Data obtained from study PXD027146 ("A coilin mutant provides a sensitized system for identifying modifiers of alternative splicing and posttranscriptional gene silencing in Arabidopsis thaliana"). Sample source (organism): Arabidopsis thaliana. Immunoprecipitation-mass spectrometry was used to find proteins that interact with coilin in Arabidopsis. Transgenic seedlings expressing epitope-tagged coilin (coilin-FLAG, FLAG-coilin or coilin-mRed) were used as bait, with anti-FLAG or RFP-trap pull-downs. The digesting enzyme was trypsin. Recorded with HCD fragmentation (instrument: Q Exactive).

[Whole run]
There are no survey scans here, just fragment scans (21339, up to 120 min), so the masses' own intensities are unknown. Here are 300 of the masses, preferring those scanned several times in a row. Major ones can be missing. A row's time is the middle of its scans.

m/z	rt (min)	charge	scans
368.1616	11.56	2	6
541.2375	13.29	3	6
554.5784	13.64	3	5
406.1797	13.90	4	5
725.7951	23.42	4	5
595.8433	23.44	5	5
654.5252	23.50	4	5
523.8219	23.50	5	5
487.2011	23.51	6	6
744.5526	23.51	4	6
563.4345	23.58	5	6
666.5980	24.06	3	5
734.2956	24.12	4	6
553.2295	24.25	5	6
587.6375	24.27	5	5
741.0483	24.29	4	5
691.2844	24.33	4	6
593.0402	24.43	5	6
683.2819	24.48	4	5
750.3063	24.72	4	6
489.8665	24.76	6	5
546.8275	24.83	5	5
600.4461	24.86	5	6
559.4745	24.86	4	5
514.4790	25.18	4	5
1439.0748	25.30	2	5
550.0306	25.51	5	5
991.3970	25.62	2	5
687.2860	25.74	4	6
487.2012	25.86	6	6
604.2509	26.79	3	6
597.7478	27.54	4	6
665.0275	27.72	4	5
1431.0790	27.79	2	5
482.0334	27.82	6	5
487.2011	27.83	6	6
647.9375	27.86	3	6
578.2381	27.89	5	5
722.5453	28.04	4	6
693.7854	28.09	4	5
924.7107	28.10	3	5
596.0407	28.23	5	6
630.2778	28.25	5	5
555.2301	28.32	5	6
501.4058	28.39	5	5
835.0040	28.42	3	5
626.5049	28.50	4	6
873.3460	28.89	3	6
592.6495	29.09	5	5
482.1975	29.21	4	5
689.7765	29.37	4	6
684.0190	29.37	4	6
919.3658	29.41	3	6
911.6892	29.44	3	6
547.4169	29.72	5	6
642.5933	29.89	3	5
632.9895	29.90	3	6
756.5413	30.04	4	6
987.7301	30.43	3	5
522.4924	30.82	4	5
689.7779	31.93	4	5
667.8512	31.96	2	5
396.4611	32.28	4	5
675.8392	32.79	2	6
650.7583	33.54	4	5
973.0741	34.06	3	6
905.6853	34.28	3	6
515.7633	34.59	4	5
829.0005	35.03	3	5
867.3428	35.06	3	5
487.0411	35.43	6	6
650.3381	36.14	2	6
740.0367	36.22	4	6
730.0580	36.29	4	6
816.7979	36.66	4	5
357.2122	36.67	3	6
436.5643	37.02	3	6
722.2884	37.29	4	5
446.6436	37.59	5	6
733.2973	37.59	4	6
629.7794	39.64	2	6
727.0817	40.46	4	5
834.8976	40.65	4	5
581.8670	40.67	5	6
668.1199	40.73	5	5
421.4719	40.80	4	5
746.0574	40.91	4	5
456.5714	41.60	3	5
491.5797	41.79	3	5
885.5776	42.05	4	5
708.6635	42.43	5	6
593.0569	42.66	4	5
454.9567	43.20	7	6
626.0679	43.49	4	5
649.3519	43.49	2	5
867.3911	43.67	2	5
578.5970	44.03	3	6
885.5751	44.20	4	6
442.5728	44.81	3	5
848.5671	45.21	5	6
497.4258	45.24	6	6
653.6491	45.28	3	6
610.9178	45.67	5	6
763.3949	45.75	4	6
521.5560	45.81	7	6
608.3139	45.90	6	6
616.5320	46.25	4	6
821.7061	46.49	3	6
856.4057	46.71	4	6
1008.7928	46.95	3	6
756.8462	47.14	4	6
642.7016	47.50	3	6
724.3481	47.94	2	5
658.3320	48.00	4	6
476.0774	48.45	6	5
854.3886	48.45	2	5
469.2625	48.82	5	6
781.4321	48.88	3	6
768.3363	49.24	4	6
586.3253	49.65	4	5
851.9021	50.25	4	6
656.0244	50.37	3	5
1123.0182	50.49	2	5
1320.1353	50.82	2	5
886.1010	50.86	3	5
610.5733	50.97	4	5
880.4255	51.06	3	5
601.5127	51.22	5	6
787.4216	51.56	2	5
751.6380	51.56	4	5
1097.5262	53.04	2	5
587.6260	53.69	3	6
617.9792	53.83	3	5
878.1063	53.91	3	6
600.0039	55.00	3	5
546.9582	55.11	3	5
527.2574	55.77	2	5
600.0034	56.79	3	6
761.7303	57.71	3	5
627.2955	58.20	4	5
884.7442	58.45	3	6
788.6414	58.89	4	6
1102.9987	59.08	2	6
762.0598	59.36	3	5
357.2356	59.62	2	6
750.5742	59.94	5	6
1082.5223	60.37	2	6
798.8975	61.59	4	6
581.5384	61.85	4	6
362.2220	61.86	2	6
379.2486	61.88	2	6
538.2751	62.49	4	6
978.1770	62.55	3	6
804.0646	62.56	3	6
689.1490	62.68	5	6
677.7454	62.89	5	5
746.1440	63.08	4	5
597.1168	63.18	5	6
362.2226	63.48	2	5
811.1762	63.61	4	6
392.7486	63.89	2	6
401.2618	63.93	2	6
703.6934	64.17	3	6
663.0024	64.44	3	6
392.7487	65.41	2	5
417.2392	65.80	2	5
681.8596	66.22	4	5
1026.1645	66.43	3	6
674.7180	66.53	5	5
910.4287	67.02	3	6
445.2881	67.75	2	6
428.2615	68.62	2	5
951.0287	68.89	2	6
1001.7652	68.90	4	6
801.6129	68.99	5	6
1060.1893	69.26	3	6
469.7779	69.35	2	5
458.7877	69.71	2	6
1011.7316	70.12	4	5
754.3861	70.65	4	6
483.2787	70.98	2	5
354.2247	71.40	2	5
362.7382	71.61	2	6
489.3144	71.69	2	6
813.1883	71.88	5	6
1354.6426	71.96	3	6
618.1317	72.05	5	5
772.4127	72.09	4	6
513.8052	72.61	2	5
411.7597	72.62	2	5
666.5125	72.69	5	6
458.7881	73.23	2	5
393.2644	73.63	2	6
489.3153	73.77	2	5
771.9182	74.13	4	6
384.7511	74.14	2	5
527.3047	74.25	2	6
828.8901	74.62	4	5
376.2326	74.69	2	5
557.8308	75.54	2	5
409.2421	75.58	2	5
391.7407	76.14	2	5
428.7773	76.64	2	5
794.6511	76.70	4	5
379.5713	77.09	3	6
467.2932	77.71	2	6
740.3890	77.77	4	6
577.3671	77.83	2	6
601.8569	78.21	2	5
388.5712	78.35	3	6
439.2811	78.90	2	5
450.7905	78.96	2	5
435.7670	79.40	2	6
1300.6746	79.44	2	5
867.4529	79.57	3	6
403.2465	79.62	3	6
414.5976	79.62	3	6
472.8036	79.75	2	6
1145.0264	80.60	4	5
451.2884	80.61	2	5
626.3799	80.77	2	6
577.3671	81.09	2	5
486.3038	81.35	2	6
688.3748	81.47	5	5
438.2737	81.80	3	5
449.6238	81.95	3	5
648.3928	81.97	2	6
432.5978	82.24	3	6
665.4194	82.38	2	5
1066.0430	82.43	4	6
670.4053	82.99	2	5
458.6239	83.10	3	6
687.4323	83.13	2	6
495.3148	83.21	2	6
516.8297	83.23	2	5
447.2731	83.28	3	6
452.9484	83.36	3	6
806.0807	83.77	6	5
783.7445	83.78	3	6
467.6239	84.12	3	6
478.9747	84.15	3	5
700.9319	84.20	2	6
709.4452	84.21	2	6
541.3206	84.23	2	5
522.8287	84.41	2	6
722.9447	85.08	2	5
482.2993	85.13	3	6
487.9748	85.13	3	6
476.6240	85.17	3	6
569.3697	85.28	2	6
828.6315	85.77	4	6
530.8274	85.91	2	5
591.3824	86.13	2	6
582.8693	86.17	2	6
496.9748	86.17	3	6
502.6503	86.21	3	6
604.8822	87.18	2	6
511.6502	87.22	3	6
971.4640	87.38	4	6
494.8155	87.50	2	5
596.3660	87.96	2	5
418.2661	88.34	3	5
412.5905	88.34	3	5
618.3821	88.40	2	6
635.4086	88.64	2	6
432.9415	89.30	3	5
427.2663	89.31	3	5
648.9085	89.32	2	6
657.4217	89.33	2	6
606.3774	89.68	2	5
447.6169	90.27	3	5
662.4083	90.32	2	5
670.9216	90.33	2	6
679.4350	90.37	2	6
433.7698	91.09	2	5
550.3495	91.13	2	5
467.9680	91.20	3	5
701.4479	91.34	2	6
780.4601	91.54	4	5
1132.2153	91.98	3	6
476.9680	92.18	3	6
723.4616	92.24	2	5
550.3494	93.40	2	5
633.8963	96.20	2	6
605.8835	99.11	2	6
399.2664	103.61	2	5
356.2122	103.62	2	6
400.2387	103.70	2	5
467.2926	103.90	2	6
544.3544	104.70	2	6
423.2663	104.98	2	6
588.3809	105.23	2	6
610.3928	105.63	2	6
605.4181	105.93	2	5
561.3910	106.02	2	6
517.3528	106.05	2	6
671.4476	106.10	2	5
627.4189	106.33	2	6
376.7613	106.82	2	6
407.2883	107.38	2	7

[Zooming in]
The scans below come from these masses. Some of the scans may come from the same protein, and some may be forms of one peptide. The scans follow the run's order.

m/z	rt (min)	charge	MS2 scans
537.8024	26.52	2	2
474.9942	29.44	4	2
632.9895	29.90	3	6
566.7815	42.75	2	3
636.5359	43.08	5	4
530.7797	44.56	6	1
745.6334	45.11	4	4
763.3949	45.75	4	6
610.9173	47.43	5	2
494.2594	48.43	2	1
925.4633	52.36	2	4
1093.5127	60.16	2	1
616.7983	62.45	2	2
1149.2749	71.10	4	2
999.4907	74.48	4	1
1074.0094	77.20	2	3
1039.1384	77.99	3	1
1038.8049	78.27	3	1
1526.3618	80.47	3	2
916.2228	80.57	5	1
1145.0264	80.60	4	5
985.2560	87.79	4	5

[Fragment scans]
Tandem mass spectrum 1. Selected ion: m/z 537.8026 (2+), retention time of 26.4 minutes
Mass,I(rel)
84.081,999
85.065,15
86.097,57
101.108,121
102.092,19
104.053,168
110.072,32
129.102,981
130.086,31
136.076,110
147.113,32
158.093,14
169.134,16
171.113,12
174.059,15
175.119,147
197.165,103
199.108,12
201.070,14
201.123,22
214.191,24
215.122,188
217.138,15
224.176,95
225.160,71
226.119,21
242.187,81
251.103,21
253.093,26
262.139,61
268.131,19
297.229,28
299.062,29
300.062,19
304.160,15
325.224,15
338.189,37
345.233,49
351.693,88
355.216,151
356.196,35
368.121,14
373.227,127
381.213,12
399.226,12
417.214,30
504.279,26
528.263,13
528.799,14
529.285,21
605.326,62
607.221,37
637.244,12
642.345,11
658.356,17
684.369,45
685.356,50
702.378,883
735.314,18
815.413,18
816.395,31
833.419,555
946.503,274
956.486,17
Proposed peptide: KLMPTSLER
Reliability: very strong, 99%
Source protein: Nitrilase 1 (NIT1, P32961) (or a close relative)
Assignments:
- immonium K-NH3, 84.081
- immonium L/I, 86.097
- a1, 101.108
- immonium M, 104.053
- y1-NH3, 158.093
- internal-PT-CO, 171.113
- y1, 175.119
- internal-PT, 199.108
- internal-SL, 201.123
- a2, 214.191
- b2-H2O, 224.176
- b2-NH3, 225.160
- b2, 242.187
- y2, 304.160
- a3, 345.233
- y6 2+, 351.693
- b3-H2O, 355.216
- b3, 373.227
- internal-PTSL, 399.226
- y7 2+, 417.214
- y4, 504.279
- internal-PTSLE, 528.263
- prec-H2O 2+, 528.799
- prec-NH3 2+, 529.285
- y5, 605.326
- b6, 658.356
- y6-H2O, 684.369
- y6-NH3, 685.356
- y6, 702.378
- y7-H2O, 815.413
- y7-NH3, 816.395
- y7, 833.419
- y8, 946.503

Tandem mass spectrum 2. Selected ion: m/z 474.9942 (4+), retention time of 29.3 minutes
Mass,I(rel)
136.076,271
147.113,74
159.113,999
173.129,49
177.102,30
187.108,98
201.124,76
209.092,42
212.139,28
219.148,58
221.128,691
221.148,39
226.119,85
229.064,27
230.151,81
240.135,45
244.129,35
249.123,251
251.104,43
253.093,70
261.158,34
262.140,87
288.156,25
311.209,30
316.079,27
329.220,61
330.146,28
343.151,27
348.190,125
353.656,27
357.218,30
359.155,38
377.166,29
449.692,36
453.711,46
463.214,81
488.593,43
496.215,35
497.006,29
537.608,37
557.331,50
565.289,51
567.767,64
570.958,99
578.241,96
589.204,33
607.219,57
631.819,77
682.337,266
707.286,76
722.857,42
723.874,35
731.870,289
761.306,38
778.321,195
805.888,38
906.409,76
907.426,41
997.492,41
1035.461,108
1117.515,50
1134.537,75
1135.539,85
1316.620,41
Proposed peptide: SVTFVTKVEKAEDDSNK
Reliability: very strong, 99%
Source protein: Nitrilase 1 (NIT1, P32961)
Assignments:
- y1, 147.113
- a2, 159.113
- internal-VT-CO, 173.129
- b2, 187.108
- internal-VT, 201.124
- internal-TK-H2O, 212.139
- internal-TF-CO, 221.128
- internal-TK, 230.151
- y2-NH3, 244.129
- internal-TF, 249.123
- y2, 261.158
- b3, 288.156
- internal-VTK-H2O, 311.209
- internal-VTK, 329.220
- y3, 348.190
- y8 2+, 453.711
- y4, 463.214
- y10 2+, 567.767
- y15 3+, 570.958
- y5, 578.241
- y11 2+, 631.819
- y12 2+, 682.337
- y6, 707.286
- y13-H2O 2+, 722.857
- y13 2+, 731.870
- y7-NH3, 761.306
- y7, 778.321
- y8, 906.409
- y9, 1035.461
- y10-NH3, 1117.515
- y10, 1134.537
- y10 isotope, 1135.539

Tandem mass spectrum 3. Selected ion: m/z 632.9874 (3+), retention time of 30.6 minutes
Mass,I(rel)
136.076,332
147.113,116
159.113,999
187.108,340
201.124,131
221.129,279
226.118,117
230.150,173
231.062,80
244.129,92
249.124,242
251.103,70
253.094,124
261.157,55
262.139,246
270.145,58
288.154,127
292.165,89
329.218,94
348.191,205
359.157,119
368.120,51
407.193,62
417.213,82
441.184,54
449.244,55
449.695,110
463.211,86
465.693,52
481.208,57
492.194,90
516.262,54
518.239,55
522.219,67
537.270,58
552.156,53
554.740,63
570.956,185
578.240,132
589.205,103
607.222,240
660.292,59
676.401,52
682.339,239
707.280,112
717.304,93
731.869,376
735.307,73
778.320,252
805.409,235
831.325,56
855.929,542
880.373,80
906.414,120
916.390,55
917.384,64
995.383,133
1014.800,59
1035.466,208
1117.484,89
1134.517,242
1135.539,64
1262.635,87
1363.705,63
Same neutral mass as scan 2, in a different charge state. Recurring here: scan 2's y6, y7, y8, y9, y10, y12 2+, y13 2+ and y15 3+.
Proposed peptide: SVTFVTKVEKAEDDSNK
Reliability: very strong, 99%
Source protein: Nitrilase 1 (NIT1, P32961)
Assignments:
- y1, 147.113
- a2, 159.113
- b2, 187.108
- internal-VT, 201.124
- internal-TF-CO, 221.129
- internal-TK, 230.150
- internal-DD, 231.062
- y2-NH3, 244.129
- internal-TF, 249.124
- y2, 261.157
- b3-H2O, 270.145
- b3, 288.154
- internal-VTK, 329.218
- y3, 348.191
- b4-H2O, 417.213
- y4, 463.211
- y9 2+, 518.239
- y14 3+, 537.270
- y15 3+, 570.956
- y5, 578.240
- y12 2+, 682.339
- y6, 707.280
- y13 2+, 731.869
- y7, 778.320
- y14 2+, 805.409
- y15 2+, 855.929
- y8, 906.414
- y9, 1035.466
- y10-NH3, 1117.484
- y10, 1134.517
- y11, 1262.635

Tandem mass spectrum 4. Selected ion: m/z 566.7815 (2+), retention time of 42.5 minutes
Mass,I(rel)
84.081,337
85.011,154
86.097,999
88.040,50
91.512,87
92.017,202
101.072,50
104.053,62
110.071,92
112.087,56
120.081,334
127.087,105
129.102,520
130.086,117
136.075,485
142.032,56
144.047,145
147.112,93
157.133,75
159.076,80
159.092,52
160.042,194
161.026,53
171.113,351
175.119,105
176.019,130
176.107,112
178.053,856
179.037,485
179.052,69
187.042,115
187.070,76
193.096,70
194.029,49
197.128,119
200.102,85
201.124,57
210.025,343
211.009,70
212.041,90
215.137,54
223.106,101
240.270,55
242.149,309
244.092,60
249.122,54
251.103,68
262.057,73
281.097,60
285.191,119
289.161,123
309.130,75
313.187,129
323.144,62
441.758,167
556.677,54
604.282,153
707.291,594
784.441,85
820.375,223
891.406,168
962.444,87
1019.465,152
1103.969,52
Proposed peptide: LGAAICWENR
Reliability: weak, 50%
Also possible: IGAAICWENR, weak, 50%
I/L variants: identical fragment masses.
Source protein: Nitrilase 1 (NIT1, P32961) (or a close relative)
Assignments (top candidate):
- immonium L/I, 86.097
- immonium R-NH3, 112.087
- immonium W, 159.092
- b2, 171.113
- y1, 175.119
- internal-GAA, 200.102
- b3, 242.149
- a4, 285.191
- y2, 289.161
- b4, 313.187
- y4, 604.282
- y5, 707.291
- y6, 820.375
- y7, 891.406
- y8, 962.444
- y9, 1019.465

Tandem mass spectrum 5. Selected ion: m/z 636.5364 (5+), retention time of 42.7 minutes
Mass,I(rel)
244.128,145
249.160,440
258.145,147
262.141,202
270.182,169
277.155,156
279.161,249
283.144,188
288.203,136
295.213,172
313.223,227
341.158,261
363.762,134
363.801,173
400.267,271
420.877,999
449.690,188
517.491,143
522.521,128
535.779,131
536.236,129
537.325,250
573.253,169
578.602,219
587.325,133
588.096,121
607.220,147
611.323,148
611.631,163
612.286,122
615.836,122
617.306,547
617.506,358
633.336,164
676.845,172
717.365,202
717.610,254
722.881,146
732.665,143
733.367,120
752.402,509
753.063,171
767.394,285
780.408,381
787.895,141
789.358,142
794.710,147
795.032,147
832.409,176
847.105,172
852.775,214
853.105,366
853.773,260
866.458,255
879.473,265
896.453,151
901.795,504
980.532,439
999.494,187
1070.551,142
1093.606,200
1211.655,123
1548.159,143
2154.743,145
Proposed peptide: AKLYFDSVGHYSRPDVLHLTVNEHPRK
Reliability: strong, 90%
Source protein: Nitrilase 1 (NIT1, P32961)
Assignments:
- internal-SVG, 244.128
- b3-H2O, 295.213
- b3, 313.223
- y3, 400.267
- y4, 537.325
- y10 2+, 615.836
- y19 3+, 752.402
- b20 3+, 767.394
- y6, 780.408
- y22 3+, 852.775
- y22 3+ isotope, 853.105
- y7, 879.473
- y23 3+, 901.795
- y8, 980.532
- y9, 1093.606

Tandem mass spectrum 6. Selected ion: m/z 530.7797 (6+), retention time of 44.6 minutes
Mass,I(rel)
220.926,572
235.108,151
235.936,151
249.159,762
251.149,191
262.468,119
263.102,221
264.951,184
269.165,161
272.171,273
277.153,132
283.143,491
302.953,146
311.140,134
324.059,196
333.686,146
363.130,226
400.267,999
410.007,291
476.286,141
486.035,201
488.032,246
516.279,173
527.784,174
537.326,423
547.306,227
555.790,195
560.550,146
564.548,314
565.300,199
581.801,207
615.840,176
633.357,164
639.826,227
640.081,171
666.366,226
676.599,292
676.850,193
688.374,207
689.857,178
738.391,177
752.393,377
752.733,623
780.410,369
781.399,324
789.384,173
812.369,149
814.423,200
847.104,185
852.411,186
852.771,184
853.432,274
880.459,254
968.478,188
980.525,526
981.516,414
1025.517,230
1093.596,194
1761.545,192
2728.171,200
Proposed peptide: AKLYFDSVGHYSRPDVLHLTVNEHPRK at M+1
Reliability: weak, 50%
Also possible: AKLYFDSVGHYSR(cit)PDVLHLTVNEHPRK, very weak, 15%
Source protein: Nitrilase 1 (NIT1, P32961), if the peptide is right
Assignments (top candidate):
- y4 2+, 269.165
- y5 2+, 333.686
- y3, 400.267
- b4, 476.286
- prec-NH3 6+, 527.784
- y4, 537.326
- y9 2+, 547.306
- y10 2+, 615.840
- y16 3+, 633.357
- y5, 666.366
- b6, 738.391
- y19 3+, 752.393
- y19 3+ isotope, 752.733
- y6, 780.410
- y21 3+, 814.423
- y22 3+, 852.771
- y8, 980.525
- b9, 981.516
- y9, 1093.596

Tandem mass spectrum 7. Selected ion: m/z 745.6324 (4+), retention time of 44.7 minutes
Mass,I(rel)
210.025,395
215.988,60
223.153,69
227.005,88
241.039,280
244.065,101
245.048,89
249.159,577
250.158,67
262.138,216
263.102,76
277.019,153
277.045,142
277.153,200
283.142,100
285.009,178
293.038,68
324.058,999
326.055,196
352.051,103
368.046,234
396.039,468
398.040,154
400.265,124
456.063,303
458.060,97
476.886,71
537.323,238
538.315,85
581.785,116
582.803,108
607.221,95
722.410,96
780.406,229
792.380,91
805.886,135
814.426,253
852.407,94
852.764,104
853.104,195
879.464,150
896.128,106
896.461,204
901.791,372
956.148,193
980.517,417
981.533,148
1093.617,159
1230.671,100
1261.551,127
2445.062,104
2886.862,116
Compared with scan 5, the neutral mass is about 199.15 Da lighter. The peaks in common include that scan's y3, y4, y6, y7, y8, y9, y22 3+ and y23 3+.
Proposed peptide: LYFDSVGHYSRPDVLHLTVNEHPRK
Reliability: strong, 90%
Source protein: Nitrilase 1 (NIT1, P32961)
Assignments:
- a2, 249.159
- b2, 277.153
- y3, 400.265
- y4, 537.323
- y6, 780.406
- y21 3+, 814.426
- y22 3+, 852.764
- y22 3+ isotope, 853.104
- y7, 879.464
- y23 3+, 901.791
- y24 3+, 956.148
- y8, 980.517
- y9, 1093.617
- y10, 1230.671

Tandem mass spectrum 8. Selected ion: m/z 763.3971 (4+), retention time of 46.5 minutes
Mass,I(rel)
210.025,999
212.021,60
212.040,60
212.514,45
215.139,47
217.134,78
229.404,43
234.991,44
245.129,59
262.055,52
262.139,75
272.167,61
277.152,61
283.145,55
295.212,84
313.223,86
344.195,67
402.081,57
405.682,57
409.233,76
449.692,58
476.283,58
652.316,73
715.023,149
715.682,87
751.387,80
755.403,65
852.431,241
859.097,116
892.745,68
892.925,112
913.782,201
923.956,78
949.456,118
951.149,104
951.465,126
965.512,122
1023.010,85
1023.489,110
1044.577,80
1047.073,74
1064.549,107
Relative to scan 5, this peptide measures about 128.09 Da lighter. Shared peaks include scan 5's b3. Moved by the same mass: that scan's y4 to 409.233 (y3 here), y6 to 652.316 (y5 here), y7 to 751.387 (y6 here), y8 to 852.431 (y7 here), y9 to 965.512 (y8 here).
Proposed peptide: AKLYFDSVGHYSRPDVLHLTVNEHPR
Reliability: strong, 90%
Source protein: Nitrilase 1 (NIT1, P32961)
Assignments:
- y2, 272.167
- b3-H2O, 295.212
- b3, 313.223
- y3, 409.233
- b4, 476.283
- y5, 652.316
- y6, 751.387
- y13-NH3 2+, 755.403
- y7, 852.431
- y22 3+, 859.097
- y24 3+, 951.149
- y8, 965.512

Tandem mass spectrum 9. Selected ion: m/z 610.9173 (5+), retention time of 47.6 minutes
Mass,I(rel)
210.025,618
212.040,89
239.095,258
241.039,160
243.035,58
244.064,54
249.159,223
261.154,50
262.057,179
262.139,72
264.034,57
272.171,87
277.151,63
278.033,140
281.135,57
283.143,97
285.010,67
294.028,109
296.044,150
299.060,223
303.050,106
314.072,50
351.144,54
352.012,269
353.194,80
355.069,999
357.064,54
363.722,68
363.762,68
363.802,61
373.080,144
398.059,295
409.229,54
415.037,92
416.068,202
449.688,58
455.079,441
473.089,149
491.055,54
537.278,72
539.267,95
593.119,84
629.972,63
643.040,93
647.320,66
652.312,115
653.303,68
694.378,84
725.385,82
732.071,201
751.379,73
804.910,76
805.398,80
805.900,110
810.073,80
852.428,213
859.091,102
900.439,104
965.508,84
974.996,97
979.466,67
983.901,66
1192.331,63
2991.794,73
Same neutral mass as scan 8, in a different charge state. Shared peaks include scan 8's y2, y3, y5, y6, y7, y8 and y22 3+.
Proposed peptide: AKLYFDSVGHYSRPDVLHLTVNEHPR
Reliability: strong, 90%
Source protein: Nitrilase 1 (NIT1, P32961)
Assignments:
- y2, 272.171
- y3, 409.229
- y5, 652.312
- y6, 751.379
- y21 3+, 810.073
- y7, 852.428
- y22 3+, 859.091
- y8, 965.508
- b17 2+, 974.996

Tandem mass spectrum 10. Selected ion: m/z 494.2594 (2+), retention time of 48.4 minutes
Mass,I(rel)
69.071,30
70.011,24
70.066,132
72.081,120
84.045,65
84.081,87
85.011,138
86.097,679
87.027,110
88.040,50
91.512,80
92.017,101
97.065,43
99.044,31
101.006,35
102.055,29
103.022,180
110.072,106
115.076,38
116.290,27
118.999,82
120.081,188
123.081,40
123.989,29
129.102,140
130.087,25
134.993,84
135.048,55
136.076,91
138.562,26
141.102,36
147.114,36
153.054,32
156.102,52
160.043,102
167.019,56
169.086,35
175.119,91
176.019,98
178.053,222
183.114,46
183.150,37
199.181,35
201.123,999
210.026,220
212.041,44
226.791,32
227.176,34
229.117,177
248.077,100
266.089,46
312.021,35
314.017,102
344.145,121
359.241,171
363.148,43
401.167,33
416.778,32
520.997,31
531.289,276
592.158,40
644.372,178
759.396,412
Proposed peptide: DLDLGDIAR
Reliability: weak, 50%
Also possible: DIDLGDIAR, weak, 50%
I/L variants: identical fragment masses.
Source protein: Nitrilase 1 (NIT1, P32961) (or a close relative)
Assignments (top candidate):
- immonium L/I, 86.097
- a1, 88.040
- y1, 175.119
- a2, 201.123
- b2, 229.117
- b3, 344.145
- y3, 359.241
- internal-DLGD, 401.167
- y5, 531.289
- y6, 644.372
- y7, 759.396

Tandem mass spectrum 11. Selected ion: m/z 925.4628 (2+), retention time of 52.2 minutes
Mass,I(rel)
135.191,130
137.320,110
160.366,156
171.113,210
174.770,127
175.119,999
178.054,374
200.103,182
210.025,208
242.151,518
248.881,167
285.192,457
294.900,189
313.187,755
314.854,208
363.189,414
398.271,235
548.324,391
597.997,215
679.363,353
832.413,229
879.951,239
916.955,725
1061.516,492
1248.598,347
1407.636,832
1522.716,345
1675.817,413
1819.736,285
Proposed peptide: LGAAIC(cam)WENRMPLYR
Reliability: weak, 45%
Also possible: IGAAIC(cam)WENRMPLYR, weak, 45%
I/L variants: identical fragment masses.
Source protein: Nitrilase 1 (NIT1, P32961) (or a close relative)
Assignments (top candidate):
- b2, 171.113
- y1, 175.119
- internal-GAA, 200.103
- b3, 242.151
- a4, 285.192
- b4, 313.187
- y4, 548.324
- y5, 679.363
- prec-NH3 2+, 916.955
- y8-NH3, 1061.516
- y10-NH3, 1407.636
- b14, 1675.817

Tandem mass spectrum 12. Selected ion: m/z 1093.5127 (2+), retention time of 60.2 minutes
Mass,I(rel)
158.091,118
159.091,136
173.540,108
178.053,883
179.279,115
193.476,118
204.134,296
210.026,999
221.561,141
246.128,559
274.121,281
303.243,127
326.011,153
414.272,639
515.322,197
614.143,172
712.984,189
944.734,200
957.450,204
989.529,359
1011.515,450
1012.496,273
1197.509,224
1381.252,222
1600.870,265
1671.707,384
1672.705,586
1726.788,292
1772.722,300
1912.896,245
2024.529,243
Proposed peptide: C(cam)IWGQGDGSTIPVYDTPIGK, carrying a sodium ion in place of a proton (+21.982 Da) at an undetermined site
Reliability: weak, 40%
Source protein: Nitrilase 1 (NIT1, P32961) (or a close relative), if the peptide is right
Assignments:
- immonium W, 159.091
- y2, 204.134
- a2, 246.128
- b2, 274.121
- y4, 414.272
- y5, 515.322
- y9, 989.529
- b11, 1197.509
- b15, 1671.707
- b15 isotope, 1672.705
- b16, 1772.722
- y18, 1912.896

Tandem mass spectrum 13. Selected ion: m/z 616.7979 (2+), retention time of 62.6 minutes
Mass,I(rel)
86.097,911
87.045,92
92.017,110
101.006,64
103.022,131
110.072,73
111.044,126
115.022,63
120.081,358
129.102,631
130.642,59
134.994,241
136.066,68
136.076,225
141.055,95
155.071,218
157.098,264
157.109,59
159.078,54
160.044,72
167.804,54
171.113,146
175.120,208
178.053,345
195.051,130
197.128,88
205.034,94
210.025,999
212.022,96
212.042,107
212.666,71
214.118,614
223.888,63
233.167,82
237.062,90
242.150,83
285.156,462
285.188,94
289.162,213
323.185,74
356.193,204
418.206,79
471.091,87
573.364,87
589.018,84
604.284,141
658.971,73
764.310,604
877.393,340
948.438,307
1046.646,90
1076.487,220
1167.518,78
Proposed peptide: (carb)-LGAAIC(cam)WENR
Reliability: weak, 45%
Also possible: (carb)-IGAAIC(cam)WENR, weak, 45%
I/L variants: identical fragment masses.
Source protein: Nitrilase 1 (NIT1, P32961) (or a close relative)
Assignments (top candidate):
- immonium L/I, 86.097
- a1, 129.102
- b1, 157.098
- y1-H2O, 157.109
- y1, 175.120
- b2, 214.118
- b3, 285.156
- y2, 289.162
- b4, 356.193
- y3, 418.206
- y4, 604.284
- y5, 764.310
- y6, 877.393
- y7, 948.438
- y9, 1076.487

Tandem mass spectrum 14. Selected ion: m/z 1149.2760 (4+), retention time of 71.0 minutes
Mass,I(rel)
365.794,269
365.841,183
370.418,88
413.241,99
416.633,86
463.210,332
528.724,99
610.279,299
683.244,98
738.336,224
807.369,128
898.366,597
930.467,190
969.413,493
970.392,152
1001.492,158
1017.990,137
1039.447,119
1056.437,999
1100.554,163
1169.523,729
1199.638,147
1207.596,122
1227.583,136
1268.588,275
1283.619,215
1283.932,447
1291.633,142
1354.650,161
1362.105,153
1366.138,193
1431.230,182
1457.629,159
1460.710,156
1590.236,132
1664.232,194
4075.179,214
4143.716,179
Proposed peptide: GIELYC(cam)APTADGSKEWQSSM(ox)LHIAIEGGC(cam)FVLSAC(cam)QFC(cam)QR at M+1
Reliability: moderate, 65%
Also possible: GIELYC(cam)APTADGSKEW(ox)QSSMLHIAIEGGC(cam)FVLSAC(cam)QFC(cam)QR at M+1, very weak, 15%; GIELYC(cam)APTADGSKEWQSSMLH(ox)IAIEGGC(cam)FVLSAC(cam)QFC(cam)QR at M+1, very weak, 5%
Same sequence; the site is what is uncertain.
Source protein: Nitrilase 1 (NIT1, P32961)
Assignments (top candidate):
- b4, 413.241
- y3, 463.210
- y8 2+, 528.724
- y4, 610.279
- y5, 738.336
- b7, 807.369
- y6, 898.366
- y7, 969.413
- y8, 1056.437
- y9, 1169.523
- y10, 1268.588

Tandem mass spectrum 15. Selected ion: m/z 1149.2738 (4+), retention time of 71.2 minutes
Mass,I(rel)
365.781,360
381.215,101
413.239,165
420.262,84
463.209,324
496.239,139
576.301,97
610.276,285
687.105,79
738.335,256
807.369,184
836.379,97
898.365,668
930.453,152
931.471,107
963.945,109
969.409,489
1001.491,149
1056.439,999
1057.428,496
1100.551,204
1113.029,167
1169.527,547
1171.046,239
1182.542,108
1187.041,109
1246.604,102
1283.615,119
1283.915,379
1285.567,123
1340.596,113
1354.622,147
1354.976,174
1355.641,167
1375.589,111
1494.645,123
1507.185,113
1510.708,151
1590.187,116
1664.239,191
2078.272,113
Proposed peptide: GIELYC(cam)APTADGSKEWQSSM(ox)LHIAIEGGC(cam)FVLSAC(cam)QFC(cam)QR at M+1
Reliability: moderate, 65%
Also possible: GIELYC(cam)APTADGSKEW(ox)QSSMLHIAIEGGC(cam)FVLSAC(cam)QFC(cam)QR at M+1, very weak, 15%; GIELYC(cam)APTADGSKEWQSSMLH(ox)IAIEGGC(cam)FVLSAC(cam)QFC(cam)QR at M+1, very weak, 5%
Same sequence; the site is what is uncertain.
Source protein: Nitrilase 1 (NIT1, P32961)
Assignments (top candidate):
- b4, 413.239
- y3, 463.209
- b5, 576.301
- y4, 610.276
- y5, 738.335
- b7, 807.369
- y6, 898.365
- y7, 969.409
- y8, 1056.439
- y9, 1169.527

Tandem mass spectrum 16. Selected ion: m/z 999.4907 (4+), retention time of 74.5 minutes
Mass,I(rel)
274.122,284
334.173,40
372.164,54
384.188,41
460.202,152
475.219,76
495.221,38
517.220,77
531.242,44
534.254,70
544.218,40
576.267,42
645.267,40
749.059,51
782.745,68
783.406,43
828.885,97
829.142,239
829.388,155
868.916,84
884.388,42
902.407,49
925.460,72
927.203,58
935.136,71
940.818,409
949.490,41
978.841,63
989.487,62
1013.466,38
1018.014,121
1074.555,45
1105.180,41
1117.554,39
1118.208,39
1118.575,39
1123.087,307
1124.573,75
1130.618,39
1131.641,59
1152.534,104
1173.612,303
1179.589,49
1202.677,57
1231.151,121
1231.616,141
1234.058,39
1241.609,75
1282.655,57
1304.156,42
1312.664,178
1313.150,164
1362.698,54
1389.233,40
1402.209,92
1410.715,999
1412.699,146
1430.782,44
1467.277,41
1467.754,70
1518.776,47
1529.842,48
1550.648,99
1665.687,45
Proposed peptide: C(cam)IWGQGDGSTIPVYDTPIGKLGAAIC(cam)WENRMPLYR
Reliability: weak, 45%
Also possible: C(cam)IWGQGDGSTIPVYDTPIGKIGAAIC(cam)WENRMPLYR, weak, 45%
I/L variants: identical fragment masses.
Source protein: Nitrilase 1 (NIT1, P32961) (or a close relative)
Assignments (top candidate):
- b2, 274.122
- internal-WGQ, 372.164
- b3, 460.202
- internal-PVYD, 475.219
- b4, 517.220
- internal-PVYDT, 576.267
- y19 3+, 749.059
- y20 3+, 782.745
- y14 2+, 868.916
- y15 2+, 925.460
- y24 3+, 940.818
- y7, 949.490
- y17 2+, 1018.014
- y18 2+, 1074.555
- y30 3+, 1117.554
- y19 2+, 1123.087
- y20 2+, 1173.612
- y22-NH3 2+, 1304.156
- y22 2+, 1312.664
- y24-NH3 2+, 1402.209
- y24 2+, 1410.715
- y25 2+, 1467.277

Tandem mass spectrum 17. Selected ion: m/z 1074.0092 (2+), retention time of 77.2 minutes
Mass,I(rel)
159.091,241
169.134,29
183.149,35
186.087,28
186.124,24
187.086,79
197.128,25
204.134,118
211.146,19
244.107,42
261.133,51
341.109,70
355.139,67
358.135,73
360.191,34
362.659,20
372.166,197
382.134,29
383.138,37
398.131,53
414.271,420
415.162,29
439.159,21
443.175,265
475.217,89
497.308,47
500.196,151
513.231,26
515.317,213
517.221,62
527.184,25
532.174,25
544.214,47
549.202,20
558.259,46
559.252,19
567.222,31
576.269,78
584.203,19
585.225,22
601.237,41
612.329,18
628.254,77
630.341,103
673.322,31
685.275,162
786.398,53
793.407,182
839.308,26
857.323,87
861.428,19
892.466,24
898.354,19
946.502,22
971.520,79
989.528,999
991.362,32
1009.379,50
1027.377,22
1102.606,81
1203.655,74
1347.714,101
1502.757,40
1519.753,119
Proposed peptide: C(pyrocam)IWGQGDGSTIPVYDTPIGK
Reliability: moderate, 70%
Source protein: Nitrilase 1 (NIT1, P32961) (or a close relative), if the peptide is right
Assignments:
- immonium W, 159.091
- internal-PV-CO, 169.134
- internal-GQ, 186.087
- y2-H2O, 186.124
- internal-PV, 197.128
- y2, 204.134
- internal-WG, 244.107
- internal-GQGD, 358.135
- internal-PVY, 360.191
- internal-WGQ, 372.166
- y4, 414.271
- b3, 443.175
- internal-PVYD, 475.217
- y5-H2O, 497.308
- b4, 500.196
- y5, 515.317
- internal-PVYDT, 576.269
- y6-H2O, 612.329
- b5, 628.254
- y6, 630.341
- internal-PVYDTP, 673.322
- b6, 685.275
- y7, 793.407
- b8-H2O, 839.308
- b8, 857.323
- y9-H2O, 971.520
- y9, 989.528
- y10, 1102.606
- y11, 1203.655
- y13, 1347.714
- y15, 1519.753

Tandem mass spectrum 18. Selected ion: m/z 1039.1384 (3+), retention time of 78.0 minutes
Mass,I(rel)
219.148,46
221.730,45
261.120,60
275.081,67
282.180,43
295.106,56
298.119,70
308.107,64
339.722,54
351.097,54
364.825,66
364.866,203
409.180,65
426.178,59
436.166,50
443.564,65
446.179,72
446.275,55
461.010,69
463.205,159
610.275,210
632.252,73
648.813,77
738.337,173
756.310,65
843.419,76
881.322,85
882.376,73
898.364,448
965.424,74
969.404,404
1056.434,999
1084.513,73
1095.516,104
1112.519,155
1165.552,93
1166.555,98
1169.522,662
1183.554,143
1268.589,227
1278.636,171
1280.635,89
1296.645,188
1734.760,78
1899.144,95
Proposed peptide: EWQSSMLHIAIEGGC(cam)FVLSAC(cam)QFC(cam)QR at M+1
Reliability: strong, 90%
Source protein: Nitrilase 1 (NIT1, P32961)
Assignments:
- internal-GGC(cam), 275.081
- b2-H2O, 298.119
- internal-C(cam)F, 308.107
- b3-H2O, 426.178
- internal-C(cam)QF, 436.166
- y3-NH3, 446.179
- y3, 463.205
- y4, 610.275
- y5, 738.337
- y6, 898.364
- y7, 969.404
- y8, 1056.434
- b9, 1112.519
- b10-H2O, 1165.552
- b10-H2O isotope, 1166.555
- y9, 1169.522
- b10, 1183.554
- y10, 1268.589
- b11-H2O, 1278.636
- b11, 1296.645

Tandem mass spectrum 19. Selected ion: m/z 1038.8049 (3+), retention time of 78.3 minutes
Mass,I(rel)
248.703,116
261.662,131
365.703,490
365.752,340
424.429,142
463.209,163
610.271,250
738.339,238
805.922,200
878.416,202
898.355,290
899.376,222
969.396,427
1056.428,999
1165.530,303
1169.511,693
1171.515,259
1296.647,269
Proposed peptide: EWQSSMLHIAIEGGC(cam)FVLSAC(cam)QFC(cam)QR
Reliability: strong, 90%
Source protein: Nitrilase 1 (NIT1, P32961)
Assignments:
- y3, 463.209
- y4, 610.271
- y5, 738.339
- y6, 898.355
- y7, 969.396
- y8, 1056.428
- b10-H2O, 1165.530
- y9, 1169.511
- b11, 1296.647

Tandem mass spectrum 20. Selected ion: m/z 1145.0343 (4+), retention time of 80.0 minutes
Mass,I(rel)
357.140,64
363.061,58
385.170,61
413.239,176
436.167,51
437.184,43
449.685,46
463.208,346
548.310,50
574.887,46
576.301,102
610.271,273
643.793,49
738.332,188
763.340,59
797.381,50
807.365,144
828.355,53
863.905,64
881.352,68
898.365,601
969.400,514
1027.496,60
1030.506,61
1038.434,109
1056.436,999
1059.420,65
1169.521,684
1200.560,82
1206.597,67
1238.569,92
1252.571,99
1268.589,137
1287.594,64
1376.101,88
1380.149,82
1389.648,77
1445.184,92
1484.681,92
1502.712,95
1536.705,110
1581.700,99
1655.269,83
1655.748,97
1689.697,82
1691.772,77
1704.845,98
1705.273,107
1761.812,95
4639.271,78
Compared with scan 19, this peptide measures about 1462.72 Da heavier. Recurring here: scan 19's y3, y4, y5, y6, y7, y8 and y9.
Proposed peptide: GIELYC(cam)APTADGSKEWQSSMLHIAIEGGC(cam)FVLSAC(cam)QFC(cam)QR
Reliability: strong, 90%
Source protein: Nitrilase 1 (NIT1, P32961)
Assignments:
- internal-PTAD, 385.170
- b4, 413.239
- internal-LYC(cam), 437.184
- y6 2+, 449.685
- y3, 463.208
- a5, 548.310
- b5, 576.301
- y4, 610.271
- y5, 738.332
- b7, 807.365
- y6-NH3, 881.352
- y6, 898.365
- y7, 969.400
- y8-H2O, 1038.434
- y8, 1056.436
- y9, 1169.521
- y10, 1268.589
- b25 2+, 1380.149
- y25-NH3 2+, 1484.681
- b29 2+, 1581.700
- b30 2+, 1655.269
- y14, 1689.697
- b16-NH3, 1761.812

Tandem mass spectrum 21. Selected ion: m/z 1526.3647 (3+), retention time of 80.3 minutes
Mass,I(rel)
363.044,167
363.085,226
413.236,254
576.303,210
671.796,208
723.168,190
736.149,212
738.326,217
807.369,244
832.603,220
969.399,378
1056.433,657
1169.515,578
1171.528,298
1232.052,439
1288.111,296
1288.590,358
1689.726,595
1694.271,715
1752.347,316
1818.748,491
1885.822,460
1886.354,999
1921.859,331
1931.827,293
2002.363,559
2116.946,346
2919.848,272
The same neutral mass as scan 20, at another charge and at about the same time. Shared peaks include that scan's b4, b5, b7, y5, y7, y8, y9 and y14.
Proposed peptide: GIELYC(cam)APTADGSKEWQSSMLHIAIEGGC(cam)FVLSAC(cam)QFC(cam)QR
Reliability: strong, 90%
Source protein: Nitrilase 1 (NIT1, P32961)
Assignments:
- b4, 413.236
- b5, 576.303
- y5, 738.326
- b7, 807.369
- y7, 969.399
- y8, 1056.433
- y9, 1169.515
- b23 2+, 1288.111
- y14, 1689.726
- b32-H2O 2+, 1752.347
- y15, 1818.748
- y16, 1931.827

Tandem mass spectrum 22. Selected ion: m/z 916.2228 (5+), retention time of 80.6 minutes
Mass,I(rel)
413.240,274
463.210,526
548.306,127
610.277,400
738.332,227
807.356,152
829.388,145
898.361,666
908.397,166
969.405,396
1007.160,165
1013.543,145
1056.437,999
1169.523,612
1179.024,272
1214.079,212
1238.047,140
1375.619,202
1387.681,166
Same neutral mass as scan 21, in a different charge state and at about the same time. Shared peaks include scan 21's b4, y5, y7, y8 and y9.
Proposed peptide: GIELYC(cam)APTADGSKEWQSSMLHIAIEGGC(cam)FVLSAC(cam)QFC(cam)QR
Reliability: weak, 60%
Source protein: Nitrilase 1 (NIT1, P32961), if the peptide is right
Assignments:
- b4, 413.240
- y3, 463.210
- y4, 610.277
- y5, 738.332
- y6, 898.361
- y7, 969.405
- y8, 1056.437
- y9, 1169.523

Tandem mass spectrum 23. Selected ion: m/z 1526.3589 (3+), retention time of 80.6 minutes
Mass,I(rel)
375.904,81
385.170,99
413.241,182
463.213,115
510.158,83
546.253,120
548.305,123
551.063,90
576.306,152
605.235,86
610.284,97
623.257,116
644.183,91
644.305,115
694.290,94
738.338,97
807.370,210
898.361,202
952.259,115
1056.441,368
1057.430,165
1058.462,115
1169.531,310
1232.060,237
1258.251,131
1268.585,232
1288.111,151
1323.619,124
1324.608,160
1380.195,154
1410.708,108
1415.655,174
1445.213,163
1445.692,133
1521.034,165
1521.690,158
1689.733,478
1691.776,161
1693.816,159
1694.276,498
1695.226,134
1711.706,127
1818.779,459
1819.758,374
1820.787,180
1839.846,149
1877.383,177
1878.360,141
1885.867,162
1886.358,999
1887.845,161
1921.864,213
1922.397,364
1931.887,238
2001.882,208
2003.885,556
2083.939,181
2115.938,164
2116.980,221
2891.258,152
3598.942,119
The same precursor as scan 21 and at about the same time. Recurring here: that scan's b5, b7, b23 2+, y5, y8, y9, y14 and y15.
Proposed peptide: GIELYC(cam)APTADGSKEWQSSMLHIAIEGGC(cam)FVLSAC(cam)QFC(cam)QR
Reliability: strong, 90%
Source protein: Nitrilase 1 (NIT1, P32961)
Assignments:
- internal-PTAD, 385.170
- b4, 413.241
- y3, 463.213
- a5, 548.305
- b5, 576.306
- y4, 610.284
- y5, 738.338
- b7, 807.370
- y6, 898.361
- y8, 1056.441
- y9, 1169.531
- y10, 1268.585
- b23 2+, 1288.111
- b24 2+, 1323.619
- y11, 1415.655
- b14-H2O, 1445.692
- y14, 1689.733
- y15, 1818.779
- y33-NH3 2+, 1877.383
- y33 2+, 1885.867
- y16, 1931.887
- y18, 2115.938

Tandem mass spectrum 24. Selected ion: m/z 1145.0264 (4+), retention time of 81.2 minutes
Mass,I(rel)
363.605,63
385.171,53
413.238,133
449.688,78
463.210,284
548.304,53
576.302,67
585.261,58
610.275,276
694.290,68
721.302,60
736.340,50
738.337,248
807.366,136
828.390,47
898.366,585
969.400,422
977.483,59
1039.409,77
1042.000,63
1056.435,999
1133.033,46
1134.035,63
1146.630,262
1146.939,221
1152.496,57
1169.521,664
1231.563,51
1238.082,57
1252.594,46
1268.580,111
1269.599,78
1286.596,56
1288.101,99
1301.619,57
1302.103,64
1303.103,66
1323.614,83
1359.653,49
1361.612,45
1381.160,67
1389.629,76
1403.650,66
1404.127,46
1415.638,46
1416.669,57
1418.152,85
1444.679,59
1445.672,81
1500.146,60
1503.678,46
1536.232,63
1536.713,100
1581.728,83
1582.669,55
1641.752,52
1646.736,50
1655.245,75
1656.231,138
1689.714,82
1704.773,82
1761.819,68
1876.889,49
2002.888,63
The same neutral mass as scan 21, in a different charge state. The peaks in common include scan 21's b5, b7, b23 2+, y5, y7, y8, y9 and y14.
Proposed peptide: GIELYC(cam)APTADGSKEWQSSMLHIAIEGGC(cam)FVLSAC(cam)QFC(cam)QR
Reliability: strong, 90%
Source protein: Nitrilase 1 (NIT1, P32961)
Assignments:
- internal-PTAD, 385.171
- b4, 413.238
- y6 2+, 449.688
- y3, 463.210
- a5, 548.304
- b5, 576.302
- y9 2+, 585.261
- y4, 610.275
- y5-NH3, 721.302
- b6, 736.340
- y5, 738.337
- b7, 807.366
- y6, 898.366
- y7, 969.400
- y8-NH3, 1039.409
- y8, 1056.435
- y9-NH3, 1152.496
- y9, 1169.521
- b22 2+, 1231.563
- y10, 1268.580
- b23 2+, 1288.101
- b24 2+, 1323.614
- y11, 1415.638
- b26 2+, 1444.679
- b14-H2O, 1445.672
- b29 2+, 1581.728
- b30-NH3 2+, 1646.736
- b30 2+, 1655.245
- y14, 1689.714
- b31 2+, 1704.773
- y17, 2002.888

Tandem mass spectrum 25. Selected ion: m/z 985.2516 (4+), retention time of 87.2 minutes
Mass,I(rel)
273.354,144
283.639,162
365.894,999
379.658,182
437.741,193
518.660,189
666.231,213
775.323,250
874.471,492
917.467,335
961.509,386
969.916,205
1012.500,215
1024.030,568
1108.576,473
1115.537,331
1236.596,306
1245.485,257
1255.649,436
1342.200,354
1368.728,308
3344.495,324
Proposed peptide: KNHVYLVMGAIEKEGYTLYC(cam)TVLFFSPQGQFLGK
Reliability: weak, 60%
Source protein: Nitrilase 1 (NIT1, P32961), if the peptide is right
Assignments:
- y8 2+, 437.741
- y8, 874.471
- y9, 961.509
- b18 2+, 1024.030
- y10, 1108.576
- y11, 1255.649
- b23 2+, 1342.200
- y12, 1368.728

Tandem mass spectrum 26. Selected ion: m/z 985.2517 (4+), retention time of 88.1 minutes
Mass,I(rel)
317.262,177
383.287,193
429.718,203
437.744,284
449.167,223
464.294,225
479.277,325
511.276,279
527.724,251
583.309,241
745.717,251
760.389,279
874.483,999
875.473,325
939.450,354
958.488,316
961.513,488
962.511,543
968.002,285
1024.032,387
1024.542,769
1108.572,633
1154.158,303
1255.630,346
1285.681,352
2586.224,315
Proposed peptide: KNHVYLVMGAIEKEGYTLYC(cam)TVLFFSPQGQFLGK
Reliability: weak, 60%
Source protein: Nitrilase 1 (NIT1, P32961), if the peptide is right
Assignments:
- y8 2+, 437.744
- y4, 464.294
- b4, 479.277
- y7-NH3, 760.389
- y8, 874.483
- b17-H2O 2+, 958.488
- y9, 961.513
- y9 isotope, 962.511
- b18 2+, 1024.032
- b9-H2O, 1024.542
- y10, 1108.572
- y11, 1255.630

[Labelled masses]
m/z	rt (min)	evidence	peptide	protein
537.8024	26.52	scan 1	KLMPTSLER	NIT1 (or a close relative)
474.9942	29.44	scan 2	SVTFVTKVEKAEDDSNK	NIT1
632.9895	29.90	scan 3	SVTFVTKVEKAEDDSNK	NIT1
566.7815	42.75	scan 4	LGAAICWENR (I or L uncertain)	NIT1 (or a close relative)
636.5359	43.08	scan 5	AKLYFDSVGHYSRPDVLHLTVNEHPRK	NIT1
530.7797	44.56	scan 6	AKLYFDSVGHYSRPDVLHLTVNEHPRK at M+1 (uncertain)	NIT1, if the peptide is right
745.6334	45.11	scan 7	LYFDSVGHYSRPDVLHLTVNEHPRK	NIT1
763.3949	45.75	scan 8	AKLYFDSVGHYSRPDVLHLTVNEHPR	NIT1
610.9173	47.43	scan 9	AKLYFDSVGHYSRPDVLHLTVNEHPR	NIT1
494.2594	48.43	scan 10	DLDLGDIAR (I or L uncertain)	NIT1 (or a close relative)
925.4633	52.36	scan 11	LGAAIC(cam)WENRMPLYR (I or L uncertain)	NIT1 (or a close relative)
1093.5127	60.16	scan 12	C(cam)IWGQGDGSTIPVYDTPIGK with a sodium ion in place of a proton (+21.982 Da) (unlocalised) (only a guess)	NIT1 (or a close relative), if the peptide is right
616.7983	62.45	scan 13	(carb)-LGAAIC(cam)WENR (I or L uncertain)	NIT1 (or a close relative)
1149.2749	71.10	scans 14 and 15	GIELYC(cam)APTADGSKEWQSSM(ox)LHIAIEGGC(cam)FVLSAC(cam)QFC(cam)QR at M+1 (site uncertain)	NIT1
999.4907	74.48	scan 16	C(cam)IWGQGDGSTIPVYDTPIGKLGAAIC(cam)WENRMPLYR (I or L uncertain)	NIT1 (or a close relative)
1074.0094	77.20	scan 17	C(pyrocam)IWGQGDGSTIPVYDTPIGK (uncertain)	NIT1 (or a close relative), if the peptide is right
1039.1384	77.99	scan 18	EWQSSMLHIAIEGGC(cam)FVLSAC(cam)QFC(cam)QR at M+1	NIT1
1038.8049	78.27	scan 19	EWQSSMLHIAIEGGC(cam)FVLSAC(cam)QFC(cam)QR	NIT1
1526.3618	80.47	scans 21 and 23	GIELYC(cam)APTADGSKEWQSSMLHIAIEGGC(cam)FVLSAC(cam)QFC(cam)QR	NIT1
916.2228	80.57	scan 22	GIELYC(cam)APTADGSKEWQSSMLHIAIEGGC(cam)FVLSAC(cam)QFC(cam)QR (uncertain)	NIT1, if the peptide is right
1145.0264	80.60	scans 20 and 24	GIELYC(cam)APTADGSKEWQSSMLHIAIEGGC(cam)FVLSAC(cam)QFC(cam)QR	NIT1
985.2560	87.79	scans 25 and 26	KNHVYLVMGAIEKEGYTLYC(cam)TVLFFSPQGQFLGK (uncertain)	NIT1, if the peptide is right

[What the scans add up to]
- Scans 1, 2, 3, 4, 5, 7, 8, 9, 10, 11, 13, 14, 15, 16, 18, 19, 20, 21, 23 and 24: 11 peptides of Nitrilase 1 (NIT1, P32961). These scans cover residues 152-195, 202-241 and 294-346 of its 346 residues. 5 of the peptides could also come from a close relative. Scans 6, 12, 17, 22, 25 and 26 may belong here too.